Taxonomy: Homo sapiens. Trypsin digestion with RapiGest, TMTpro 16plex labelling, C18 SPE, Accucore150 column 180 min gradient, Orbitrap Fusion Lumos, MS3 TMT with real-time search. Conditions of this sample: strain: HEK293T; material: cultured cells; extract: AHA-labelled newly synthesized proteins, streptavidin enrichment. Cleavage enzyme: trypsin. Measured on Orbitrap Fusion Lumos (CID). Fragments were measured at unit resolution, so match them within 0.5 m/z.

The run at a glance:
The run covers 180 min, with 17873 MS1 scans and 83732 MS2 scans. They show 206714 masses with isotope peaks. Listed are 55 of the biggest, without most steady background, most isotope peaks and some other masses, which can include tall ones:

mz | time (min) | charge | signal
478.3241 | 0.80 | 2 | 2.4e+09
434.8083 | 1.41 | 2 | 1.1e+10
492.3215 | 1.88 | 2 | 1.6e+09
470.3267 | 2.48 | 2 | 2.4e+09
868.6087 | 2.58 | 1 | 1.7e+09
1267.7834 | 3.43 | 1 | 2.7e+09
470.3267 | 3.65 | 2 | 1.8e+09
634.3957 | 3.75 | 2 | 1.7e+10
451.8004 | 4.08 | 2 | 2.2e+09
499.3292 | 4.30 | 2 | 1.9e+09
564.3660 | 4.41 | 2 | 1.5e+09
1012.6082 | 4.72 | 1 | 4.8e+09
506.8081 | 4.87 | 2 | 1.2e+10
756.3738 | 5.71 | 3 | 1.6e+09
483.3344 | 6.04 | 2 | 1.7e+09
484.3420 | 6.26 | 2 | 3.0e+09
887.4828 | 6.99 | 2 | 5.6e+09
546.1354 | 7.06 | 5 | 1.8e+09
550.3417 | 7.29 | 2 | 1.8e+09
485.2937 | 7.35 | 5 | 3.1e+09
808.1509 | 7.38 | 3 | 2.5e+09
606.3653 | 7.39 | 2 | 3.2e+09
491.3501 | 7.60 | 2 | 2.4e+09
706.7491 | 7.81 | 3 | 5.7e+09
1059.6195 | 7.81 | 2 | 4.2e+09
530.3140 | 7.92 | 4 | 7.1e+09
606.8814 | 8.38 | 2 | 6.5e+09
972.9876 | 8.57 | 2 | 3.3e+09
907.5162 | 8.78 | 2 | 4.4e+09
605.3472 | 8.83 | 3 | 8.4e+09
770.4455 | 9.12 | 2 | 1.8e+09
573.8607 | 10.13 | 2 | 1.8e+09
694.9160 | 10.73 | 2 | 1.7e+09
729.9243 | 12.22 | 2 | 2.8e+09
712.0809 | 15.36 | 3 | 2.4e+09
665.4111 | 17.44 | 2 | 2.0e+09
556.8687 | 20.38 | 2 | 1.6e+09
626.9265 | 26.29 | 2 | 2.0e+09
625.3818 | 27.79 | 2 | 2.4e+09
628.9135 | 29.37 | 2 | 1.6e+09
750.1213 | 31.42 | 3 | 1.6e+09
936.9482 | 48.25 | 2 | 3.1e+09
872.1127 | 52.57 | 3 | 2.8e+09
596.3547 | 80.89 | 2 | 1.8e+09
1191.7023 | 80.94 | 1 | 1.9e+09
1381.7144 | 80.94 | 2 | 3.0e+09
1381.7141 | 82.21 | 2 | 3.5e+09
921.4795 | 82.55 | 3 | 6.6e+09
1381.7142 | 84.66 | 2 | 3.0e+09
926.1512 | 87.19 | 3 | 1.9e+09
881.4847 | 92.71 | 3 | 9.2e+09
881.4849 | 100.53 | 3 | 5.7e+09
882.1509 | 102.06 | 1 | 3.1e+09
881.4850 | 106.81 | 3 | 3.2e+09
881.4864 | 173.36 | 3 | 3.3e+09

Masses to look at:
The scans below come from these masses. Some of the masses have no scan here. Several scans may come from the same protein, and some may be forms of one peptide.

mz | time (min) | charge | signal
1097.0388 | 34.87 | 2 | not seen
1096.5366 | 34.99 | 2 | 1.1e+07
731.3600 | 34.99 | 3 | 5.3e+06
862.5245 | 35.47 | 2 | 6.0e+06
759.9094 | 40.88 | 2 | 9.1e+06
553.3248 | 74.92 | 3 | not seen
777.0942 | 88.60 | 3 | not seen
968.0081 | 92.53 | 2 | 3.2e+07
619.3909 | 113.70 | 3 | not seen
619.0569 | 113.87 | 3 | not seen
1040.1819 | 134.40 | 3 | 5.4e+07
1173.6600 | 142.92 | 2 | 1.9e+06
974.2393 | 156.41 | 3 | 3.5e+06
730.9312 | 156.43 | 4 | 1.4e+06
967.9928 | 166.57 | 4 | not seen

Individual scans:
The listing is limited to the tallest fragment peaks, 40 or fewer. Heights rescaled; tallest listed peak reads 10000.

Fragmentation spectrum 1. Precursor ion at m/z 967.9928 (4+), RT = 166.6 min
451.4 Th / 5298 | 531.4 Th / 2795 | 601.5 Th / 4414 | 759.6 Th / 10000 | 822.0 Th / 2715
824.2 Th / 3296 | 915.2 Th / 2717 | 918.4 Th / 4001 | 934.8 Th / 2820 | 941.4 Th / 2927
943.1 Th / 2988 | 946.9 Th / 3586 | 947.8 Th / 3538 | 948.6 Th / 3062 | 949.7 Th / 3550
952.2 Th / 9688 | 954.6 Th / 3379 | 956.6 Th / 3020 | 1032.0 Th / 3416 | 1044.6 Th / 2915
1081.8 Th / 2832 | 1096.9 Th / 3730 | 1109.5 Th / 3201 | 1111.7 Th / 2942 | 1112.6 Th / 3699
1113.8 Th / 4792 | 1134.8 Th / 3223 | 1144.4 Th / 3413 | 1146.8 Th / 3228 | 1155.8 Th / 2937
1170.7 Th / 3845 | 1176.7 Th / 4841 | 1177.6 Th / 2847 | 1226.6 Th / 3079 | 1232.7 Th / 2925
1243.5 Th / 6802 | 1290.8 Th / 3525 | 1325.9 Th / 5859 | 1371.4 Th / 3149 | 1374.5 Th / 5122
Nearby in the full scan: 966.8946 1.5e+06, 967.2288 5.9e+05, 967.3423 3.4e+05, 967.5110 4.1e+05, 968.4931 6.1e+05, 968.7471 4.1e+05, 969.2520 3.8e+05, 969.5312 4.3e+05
Labelled peaks:
| m/z | ion |
|---|---|
| 531.4 | y4 |
| 759.6 | y6 or b13^2+ |
| 918.4 | b7 |
| 941.4 | y8-18 |
| 954.6 | y17^2+ |
| 1032.0 | b18^2+ |
| 1111.7 | y20^2+ |
| 1144.4 | y10 |
| 1176.7 | y21^2+ |
| 1290.8 | b11 |
| 1325.9 | y24^2+ |
Match: [TMTpro]-ASGATILSTLANLEGEETFEAAMLGQAEEVVQER (high)
Protein: T-complex protein 1 subunit alpha (TCP1, P17987)

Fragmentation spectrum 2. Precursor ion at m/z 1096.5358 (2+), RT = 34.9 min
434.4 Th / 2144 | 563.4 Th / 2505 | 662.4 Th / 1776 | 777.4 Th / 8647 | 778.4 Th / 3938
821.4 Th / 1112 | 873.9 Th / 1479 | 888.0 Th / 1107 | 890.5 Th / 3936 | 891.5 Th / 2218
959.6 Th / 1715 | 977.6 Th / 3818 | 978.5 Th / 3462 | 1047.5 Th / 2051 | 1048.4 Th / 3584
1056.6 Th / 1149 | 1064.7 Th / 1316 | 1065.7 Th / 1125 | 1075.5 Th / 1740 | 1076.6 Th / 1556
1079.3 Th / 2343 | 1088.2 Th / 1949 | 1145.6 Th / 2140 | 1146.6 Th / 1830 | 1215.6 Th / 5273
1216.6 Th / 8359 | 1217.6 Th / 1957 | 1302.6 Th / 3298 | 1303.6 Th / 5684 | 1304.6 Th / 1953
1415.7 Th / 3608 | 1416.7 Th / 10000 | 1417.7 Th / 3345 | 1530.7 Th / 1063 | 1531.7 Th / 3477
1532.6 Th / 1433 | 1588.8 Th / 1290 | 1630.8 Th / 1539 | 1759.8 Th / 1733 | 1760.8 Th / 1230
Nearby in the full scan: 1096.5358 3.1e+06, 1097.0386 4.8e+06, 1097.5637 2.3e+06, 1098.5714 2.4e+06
Labelled peaks:
| m/z | ion |
|---|---|
| 434.4 | b1 |
| 563.4 | b2 |
| 662.4 | b3 |
| 777.4 | b4 |
| 778.4 | b4 isotope |
| 821.4 | y7 |
| 890.5 | b5 |
| 891.5 | b5 isotope |
| 959.6 | b6-18 |
| 977.6 | b6 |
| 1047.5 | y9 |
| 1056.6 | b7-18 |
| 1145.6 | b8 |
| 1146.6 | b8 isotope |
| 1215.6 | y11 |
| 1302.6 | y12 |
| 1415.7 | y13 |
| 1530.7 | y14 |
Match: [TMTpro]-EEVDLSPAPESEVEAMR (very high)
Protein: Protein AAR2 homolog (AAR2, Q9Y312)

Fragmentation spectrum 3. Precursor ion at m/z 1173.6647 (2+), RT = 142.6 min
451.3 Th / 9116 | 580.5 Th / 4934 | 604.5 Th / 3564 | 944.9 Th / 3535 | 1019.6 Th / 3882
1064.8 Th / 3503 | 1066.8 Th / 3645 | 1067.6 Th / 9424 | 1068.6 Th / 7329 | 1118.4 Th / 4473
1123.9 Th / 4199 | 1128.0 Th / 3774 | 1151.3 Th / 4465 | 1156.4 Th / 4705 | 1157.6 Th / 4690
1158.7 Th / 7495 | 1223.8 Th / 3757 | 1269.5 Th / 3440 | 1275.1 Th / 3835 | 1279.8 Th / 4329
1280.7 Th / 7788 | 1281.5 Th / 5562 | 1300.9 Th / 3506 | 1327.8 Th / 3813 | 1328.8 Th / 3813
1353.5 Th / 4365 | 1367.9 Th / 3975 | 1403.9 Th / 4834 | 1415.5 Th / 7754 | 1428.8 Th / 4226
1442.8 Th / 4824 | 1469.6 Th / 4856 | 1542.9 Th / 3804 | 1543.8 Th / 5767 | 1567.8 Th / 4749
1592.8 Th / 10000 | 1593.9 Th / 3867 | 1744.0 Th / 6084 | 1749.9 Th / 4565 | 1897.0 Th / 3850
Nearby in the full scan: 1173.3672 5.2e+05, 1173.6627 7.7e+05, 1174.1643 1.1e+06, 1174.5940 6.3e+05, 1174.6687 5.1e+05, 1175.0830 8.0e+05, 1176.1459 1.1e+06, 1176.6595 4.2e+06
Labelled peaks:
| m/z | ion |
|---|---|
| 451.3 | y1 |
| 580.5 | y2 |
| 604.5 | b2 |
| 1019.6 | b6 |
| 1067.6 | y7 |
| 1068.6 | y7 isotope |
| 1279.8 | b8 |
| 1327.8 | y9 |
| 1328.8 | y9 isotope |
| 1542.9 | y11 |
Match: [TMTpro]-WISLTNFISEATVEK[TMTpro] (high)
Protein: Protein AAR2 homolog (AAR2, Q9Y312)

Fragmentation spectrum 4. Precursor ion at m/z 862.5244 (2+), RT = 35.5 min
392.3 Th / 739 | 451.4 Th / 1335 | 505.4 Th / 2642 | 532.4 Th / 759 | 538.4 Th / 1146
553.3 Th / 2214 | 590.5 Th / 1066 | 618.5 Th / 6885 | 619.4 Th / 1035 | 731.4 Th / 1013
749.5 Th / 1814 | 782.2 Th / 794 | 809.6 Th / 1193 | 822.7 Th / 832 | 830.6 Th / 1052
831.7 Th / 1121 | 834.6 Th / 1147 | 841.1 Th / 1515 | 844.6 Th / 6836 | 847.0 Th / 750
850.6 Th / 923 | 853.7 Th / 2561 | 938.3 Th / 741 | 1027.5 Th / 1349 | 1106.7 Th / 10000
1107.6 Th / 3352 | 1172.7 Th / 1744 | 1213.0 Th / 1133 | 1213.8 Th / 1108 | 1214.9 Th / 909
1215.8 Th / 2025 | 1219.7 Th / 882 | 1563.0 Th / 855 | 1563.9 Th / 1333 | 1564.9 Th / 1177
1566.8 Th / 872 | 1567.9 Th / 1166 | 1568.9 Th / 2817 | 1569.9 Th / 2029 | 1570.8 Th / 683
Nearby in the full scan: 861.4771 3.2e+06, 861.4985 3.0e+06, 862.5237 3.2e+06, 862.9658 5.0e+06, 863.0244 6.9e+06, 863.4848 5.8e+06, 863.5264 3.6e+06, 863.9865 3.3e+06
Labelled peaks:
| m/z | ion |
|---|---|
| 392.3 | b1 |
| 451.4 | y1 |
| 505.4 | b2 |
| 538.4 | y2 |
| 590.5 | a3 |
| 618.5 | b3 |
| 619.4 | b3 isotope |
| 809.6 | y5 |
| 853.7 | precursor-18^2+ |
| 1106.7 | y8 |
| 1107.6 | y8 isotope |
| 1219.7 | y9 |
Match: [TMTpro]-SLIPAEGTLSK[TMTpro] (very high)
Protein: RNA-binding protein 34 (RBM34, P42696)

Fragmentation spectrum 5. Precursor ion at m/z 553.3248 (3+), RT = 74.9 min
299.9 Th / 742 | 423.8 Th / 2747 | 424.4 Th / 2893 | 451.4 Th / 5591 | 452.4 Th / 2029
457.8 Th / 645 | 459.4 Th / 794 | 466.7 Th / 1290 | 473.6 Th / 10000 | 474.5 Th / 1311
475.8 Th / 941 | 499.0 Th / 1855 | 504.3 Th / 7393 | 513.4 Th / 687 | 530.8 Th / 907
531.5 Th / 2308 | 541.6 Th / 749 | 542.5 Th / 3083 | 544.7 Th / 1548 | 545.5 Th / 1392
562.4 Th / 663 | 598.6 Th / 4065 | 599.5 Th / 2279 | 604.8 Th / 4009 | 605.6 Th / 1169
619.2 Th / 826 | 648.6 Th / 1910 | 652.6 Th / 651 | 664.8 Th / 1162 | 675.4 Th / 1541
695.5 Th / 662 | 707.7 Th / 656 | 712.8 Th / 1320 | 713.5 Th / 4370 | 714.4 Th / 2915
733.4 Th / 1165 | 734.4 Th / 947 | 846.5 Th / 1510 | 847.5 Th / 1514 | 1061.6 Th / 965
Labelled peaks:
| m/z | ion |
|---|---|
| 299.9 | y2^2+ |
| 423.8 | b5^2+ |
| 451.4 | y1 |
| 452.4 | y1 isotope |
| 473.6 | b6^2+ |
| 530.8 | b7^2+ |
| 604.8 | b8^2+ |
| 695.5 | y3-18 |
| 713.5 | y3 |
| 733.4 | b4 |
| 846.5 | b5 |
Match: [TMTpro]-ALEDLVDFK[TMTpro] (high); [TMTpro]-RHDFSLFK[TMTpro] (very low)
More than one peptide fits the precursor and some of the fragments.

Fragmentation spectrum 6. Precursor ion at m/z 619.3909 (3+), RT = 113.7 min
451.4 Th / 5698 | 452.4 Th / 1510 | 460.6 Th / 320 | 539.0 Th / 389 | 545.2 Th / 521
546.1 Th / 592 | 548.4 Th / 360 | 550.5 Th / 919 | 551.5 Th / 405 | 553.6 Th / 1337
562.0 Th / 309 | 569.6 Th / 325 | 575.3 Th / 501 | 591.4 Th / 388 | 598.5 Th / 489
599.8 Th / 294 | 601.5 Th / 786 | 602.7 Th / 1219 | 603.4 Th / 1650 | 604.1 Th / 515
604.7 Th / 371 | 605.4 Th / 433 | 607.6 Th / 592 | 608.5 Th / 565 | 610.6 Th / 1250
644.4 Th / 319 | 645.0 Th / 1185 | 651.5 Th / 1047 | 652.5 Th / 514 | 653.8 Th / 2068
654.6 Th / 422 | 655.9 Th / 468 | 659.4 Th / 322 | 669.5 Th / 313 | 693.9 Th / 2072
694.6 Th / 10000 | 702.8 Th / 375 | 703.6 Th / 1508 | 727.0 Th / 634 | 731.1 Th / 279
Labelled peaks:
| m/z | ion |
|---|---|
| 451.4 | y1 |
| 452.4 | y1 isotope |
| 550.5 | y2 |
| 551.5 | y2 isotope |
| 553.6 | b8^2+ |
| 651.5 | y3 |
| 652.5 | y3 isotope |
| 653.8 | b10^2+ |
| 659.4 | b4 |
Match: [TMTpro]-LGAIFLEGVTVK[TMTpro] as its M+1 isotope (moderate)
Protein: mRNA-capping enzyme (RNGTT, O60942), if the peptide is right

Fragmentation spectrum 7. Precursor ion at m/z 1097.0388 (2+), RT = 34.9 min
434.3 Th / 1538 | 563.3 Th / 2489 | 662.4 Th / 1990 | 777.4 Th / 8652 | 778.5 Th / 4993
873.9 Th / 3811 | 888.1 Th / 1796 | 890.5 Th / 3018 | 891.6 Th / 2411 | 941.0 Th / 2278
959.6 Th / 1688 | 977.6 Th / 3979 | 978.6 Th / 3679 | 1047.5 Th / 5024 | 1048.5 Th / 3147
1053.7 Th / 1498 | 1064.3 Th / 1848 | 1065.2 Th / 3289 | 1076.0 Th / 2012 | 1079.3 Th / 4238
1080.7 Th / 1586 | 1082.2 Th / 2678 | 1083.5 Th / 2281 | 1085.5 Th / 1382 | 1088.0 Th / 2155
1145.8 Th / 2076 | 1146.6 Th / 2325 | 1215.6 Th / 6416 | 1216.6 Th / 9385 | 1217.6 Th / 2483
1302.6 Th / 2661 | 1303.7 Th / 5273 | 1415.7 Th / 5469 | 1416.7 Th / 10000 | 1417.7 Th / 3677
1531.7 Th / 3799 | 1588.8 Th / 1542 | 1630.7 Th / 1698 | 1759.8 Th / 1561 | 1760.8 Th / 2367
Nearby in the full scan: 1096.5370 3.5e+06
Labelled peaks:
| m/z | ion |
|---|---|
| 434.3 | b1 |
| 563.3 | b2 |
| 662.4 | b3 |
| 777.4 | b4 |
| 778.5 | b4 isotope |
| 890.5 | b5 |
| 959.6 | b6-18 |
| 977.6 | b6 |
| 1047.5 | y9 |
| 1048.5 | y9 isotope |
| 1145.8 | b8 |
| 1215.6 | y11 |
| 1302.6 | y12 |
| 1415.7 | y13 |
Match: [TMTpro]-EEVDLSPAPESEVEAMR as its M+1 isotope (high)
Protein: Protein AAR2 homolog (AAR2, Q9Y312)

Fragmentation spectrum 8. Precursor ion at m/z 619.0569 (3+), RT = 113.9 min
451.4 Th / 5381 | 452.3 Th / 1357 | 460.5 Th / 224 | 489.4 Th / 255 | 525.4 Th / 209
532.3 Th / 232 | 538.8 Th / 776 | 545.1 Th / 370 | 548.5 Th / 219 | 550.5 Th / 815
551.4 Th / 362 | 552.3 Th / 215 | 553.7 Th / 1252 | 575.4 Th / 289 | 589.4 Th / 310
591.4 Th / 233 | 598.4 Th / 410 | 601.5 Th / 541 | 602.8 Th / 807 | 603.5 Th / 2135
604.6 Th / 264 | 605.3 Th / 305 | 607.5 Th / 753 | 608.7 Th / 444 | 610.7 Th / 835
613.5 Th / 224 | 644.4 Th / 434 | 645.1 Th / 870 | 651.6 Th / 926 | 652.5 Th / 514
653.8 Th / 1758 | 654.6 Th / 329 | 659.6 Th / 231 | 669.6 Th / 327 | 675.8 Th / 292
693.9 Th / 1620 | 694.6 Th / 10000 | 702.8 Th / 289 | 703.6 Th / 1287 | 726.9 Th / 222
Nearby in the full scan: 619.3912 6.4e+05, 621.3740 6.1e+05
Labelled peaks:
| m/z | ion |
|---|---|
| 451.4 | y1 |
| 452.3 | y1 isotope |
| 550.5 | y2 |
| 551.4 | y2 isotope |
| 553.7 | b8^2+ |
| 651.6 | y3 |
| 652.5 | y3 isotope |
| 653.8 | b10^2+ |
| 659.6 | b4 |
Match: [TMTpro]-LGAIFLEGVTVK[TMTpro] (high)
Protein: mRNA-capping enzyme (RNGTT, O60942)

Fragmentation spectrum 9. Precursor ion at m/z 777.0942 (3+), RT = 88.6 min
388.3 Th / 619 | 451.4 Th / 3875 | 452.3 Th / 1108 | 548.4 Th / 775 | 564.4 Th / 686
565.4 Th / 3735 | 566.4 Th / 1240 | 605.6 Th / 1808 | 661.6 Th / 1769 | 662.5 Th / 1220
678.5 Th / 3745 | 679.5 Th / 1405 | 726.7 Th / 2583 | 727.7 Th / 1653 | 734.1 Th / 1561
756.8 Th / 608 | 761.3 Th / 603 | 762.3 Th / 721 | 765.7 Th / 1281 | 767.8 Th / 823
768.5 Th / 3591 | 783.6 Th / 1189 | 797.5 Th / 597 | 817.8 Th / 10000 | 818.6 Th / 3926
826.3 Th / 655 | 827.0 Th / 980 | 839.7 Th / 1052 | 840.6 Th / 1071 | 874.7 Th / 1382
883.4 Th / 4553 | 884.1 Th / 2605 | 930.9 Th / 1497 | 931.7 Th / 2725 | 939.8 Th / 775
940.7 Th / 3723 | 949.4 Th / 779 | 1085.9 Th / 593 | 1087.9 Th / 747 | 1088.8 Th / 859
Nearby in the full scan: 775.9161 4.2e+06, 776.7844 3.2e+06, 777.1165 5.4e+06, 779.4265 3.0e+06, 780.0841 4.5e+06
Labelled peaks:
| m/z | ion |
|---|---|
| 388.3 | b4^2+ |
| 451.4 | y1 |
| 452.3 | y1 isotope |
| 548.4 | y2-17 |
| 565.4 | y2 |
| 566.4 | y2 isotope |
| 605.6 | b8^2+ |
| 661.6 | y3-17 or b9^2+ |
| 678.5 | y3 |
| 679.5 | y3 isotope |
| 726.7 | b10^2+ |
| 817.8 | b12-18^2+ |
| 883.4 | b13^2+ |
Match: [TMTpro]-HSMDLSYALETVLNK[TMTpro] (very high)
Protein: Protein AAR2 homolog (AAR2, Q9Y312)

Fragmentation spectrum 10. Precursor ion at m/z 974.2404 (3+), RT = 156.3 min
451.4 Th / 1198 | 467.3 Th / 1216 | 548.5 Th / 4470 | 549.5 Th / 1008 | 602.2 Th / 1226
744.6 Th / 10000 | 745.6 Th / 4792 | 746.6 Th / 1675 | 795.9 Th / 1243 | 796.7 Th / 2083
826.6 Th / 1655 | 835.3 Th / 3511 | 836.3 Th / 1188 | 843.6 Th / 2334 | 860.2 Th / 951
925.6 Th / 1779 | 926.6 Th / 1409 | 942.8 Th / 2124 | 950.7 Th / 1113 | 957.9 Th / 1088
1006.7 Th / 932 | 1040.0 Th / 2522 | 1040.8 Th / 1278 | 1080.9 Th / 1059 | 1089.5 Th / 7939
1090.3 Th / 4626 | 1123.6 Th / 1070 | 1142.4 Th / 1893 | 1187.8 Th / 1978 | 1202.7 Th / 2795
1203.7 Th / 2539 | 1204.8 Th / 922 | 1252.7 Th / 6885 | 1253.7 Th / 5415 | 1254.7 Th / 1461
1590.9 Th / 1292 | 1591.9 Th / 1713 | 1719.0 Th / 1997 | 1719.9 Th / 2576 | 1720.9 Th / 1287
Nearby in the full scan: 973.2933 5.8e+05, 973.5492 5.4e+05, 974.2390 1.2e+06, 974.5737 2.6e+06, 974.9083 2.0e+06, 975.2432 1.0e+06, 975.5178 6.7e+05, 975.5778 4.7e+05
Labelled peaks:
| m/z | ion |
|---|---|
| 451.4 | y1 |
| 548.5 | y2 |
| 549.5 | y2 isotope |
| 602.2 | y8^2+ |
| 744.6 | y4 |
| 745.6 | y4 isotope |
| 795.9 | b12^2+ |
| 826.6 | y5-17 or y12-17^2+ |
| 835.3 | y12^2+ |
| 843.6 | y5 |
| 860.2 | b13^2+ |
| 957.9 | b15^2+ |
| 1006.7 | y6 |
| 1040.0 | b16^2+ |
| 1089.5 | b17^2+ |
| 1123.6 | b8 |
| 1202.7 | y8 |
| 1203.7 | y8 isotope |
| 1252.7 | b9 |
| 1253.7 | b9 isotope |
| 1590.9 | b12 |
| 1719.0 | b13 |
| 1719.9 | b13 isotope |
Match: [TMTpro]-LASLFSSLEPQIQPVYVPVPK[TMTpro] (very high)
Protein: RNA-binding protein 34 (RBM34, P42696)

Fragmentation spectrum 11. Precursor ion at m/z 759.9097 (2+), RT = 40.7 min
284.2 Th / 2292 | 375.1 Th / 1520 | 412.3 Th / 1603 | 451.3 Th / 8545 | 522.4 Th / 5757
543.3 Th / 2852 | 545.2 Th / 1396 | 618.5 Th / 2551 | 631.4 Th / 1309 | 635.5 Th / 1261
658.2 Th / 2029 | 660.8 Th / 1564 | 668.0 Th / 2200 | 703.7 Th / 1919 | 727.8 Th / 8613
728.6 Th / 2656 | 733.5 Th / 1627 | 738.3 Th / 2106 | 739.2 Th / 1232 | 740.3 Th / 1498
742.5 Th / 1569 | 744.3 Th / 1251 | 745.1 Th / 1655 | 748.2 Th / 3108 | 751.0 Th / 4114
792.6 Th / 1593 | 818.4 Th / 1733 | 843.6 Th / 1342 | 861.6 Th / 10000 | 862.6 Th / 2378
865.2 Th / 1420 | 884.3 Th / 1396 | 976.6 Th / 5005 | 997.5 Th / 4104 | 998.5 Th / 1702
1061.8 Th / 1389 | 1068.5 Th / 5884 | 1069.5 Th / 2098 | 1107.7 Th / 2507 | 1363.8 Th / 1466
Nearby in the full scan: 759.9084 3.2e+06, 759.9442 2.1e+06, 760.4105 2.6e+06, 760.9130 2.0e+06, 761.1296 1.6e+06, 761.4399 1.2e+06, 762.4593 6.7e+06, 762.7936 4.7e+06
Labelled peaks:
| m/z | ion |
|---|---|
| 284.2 | b3 |
| 412.3 | b4 |
| 451.3 | y1 |
| 522.4 | y2 |
| 543.3 | b5 |
| 618.5 | y3-17 or y8^2+ |
| 635.5 | y3 |
| 658.2 | b6 |
| 668.0 | y9^2+ |
| 703.7 | y10^2+ |
| 738.3 | b7-17 |
| 739.2 | b7-17 isotope |
| 751.0 | precursor-18^2+ |
| 843.6 | y5-18 |
| 861.6 | y5 |
| 862.6 | y5 isotope |
| 976.6 | y6 |
| 997.5 | b9 |
| 998.5 | b9 isotope |
| 1068.5 | b10 |
| 1069.5 | b10 isotope |
| 1107.7 | y7 |
Match: [Acetyl]-AAVQMDPELAK[TMTpro] (very high)
Protein: Protein AAR2 homolog (AAR2, Q9Y312)

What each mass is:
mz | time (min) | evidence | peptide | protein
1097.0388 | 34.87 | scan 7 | [TMTpro]-EEVDLSPAPESEVEAMR as its M+1 isotope | AAR2
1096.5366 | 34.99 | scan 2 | [TMTpro]-EEVDLSPAPESEVEAMR | AAR2
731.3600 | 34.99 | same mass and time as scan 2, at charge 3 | [TMTpro]-EEVDLSPAPESEVEAMR | AAR2
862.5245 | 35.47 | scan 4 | [TMTpro]-SLIPAEGTLSK[TMTpro] | RBM34
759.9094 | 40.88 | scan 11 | [Acetyl]-AAVQMDPELAK[TMTpro] | AAR2
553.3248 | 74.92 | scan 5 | [TMTpro]-ALEDLVDFK[TMTpro] | -
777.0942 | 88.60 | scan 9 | [TMTpro]-HSMDLSYALETVLNK[TMTpro] | AAR2
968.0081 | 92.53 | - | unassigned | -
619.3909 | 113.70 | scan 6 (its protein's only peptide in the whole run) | [TMTpro]-LGAIFLEGVTVK[TMTpro] as its M+1 isotope (uncertain) | RNGTT, if the peptide is right (rests on one peptide)
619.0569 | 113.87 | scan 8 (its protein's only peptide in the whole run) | [TMTpro]-LGAIFLEGVTVK[TMTpro] | RNGTT (rests on one peptide)
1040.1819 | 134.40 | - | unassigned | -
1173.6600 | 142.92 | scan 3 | [TMTpro]-WISLTNFISEATVEK[TMTpro] | AAR2
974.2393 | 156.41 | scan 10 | [TMTpro]-LASLFSSLEPQIQPVYVPVPK[TMTpro] | RBM34
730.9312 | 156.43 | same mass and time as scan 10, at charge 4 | [TMTpro]-LASLFSSLEPQIQPVYVPVPK[TMTpro] | RBM34
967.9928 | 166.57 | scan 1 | [TMTpro]-ASGATILSTLANLEGEETFEAAMLGQAEEVVQER | TCP1

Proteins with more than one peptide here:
- Scans 2, 3, 7, 9 and 11: 4 peptides of Protein AAR2 homolog (AAR2, Q9Y312). These scans cover residues 2-12, 96-112, 133-147 and 228-242 of its 384 residues.
- Scans 4 and 10: 2 peptides of RNA-binding protein 34 (RBM34, P42696). These scans cover residues 56-76 and 218-228 of its 430 residues.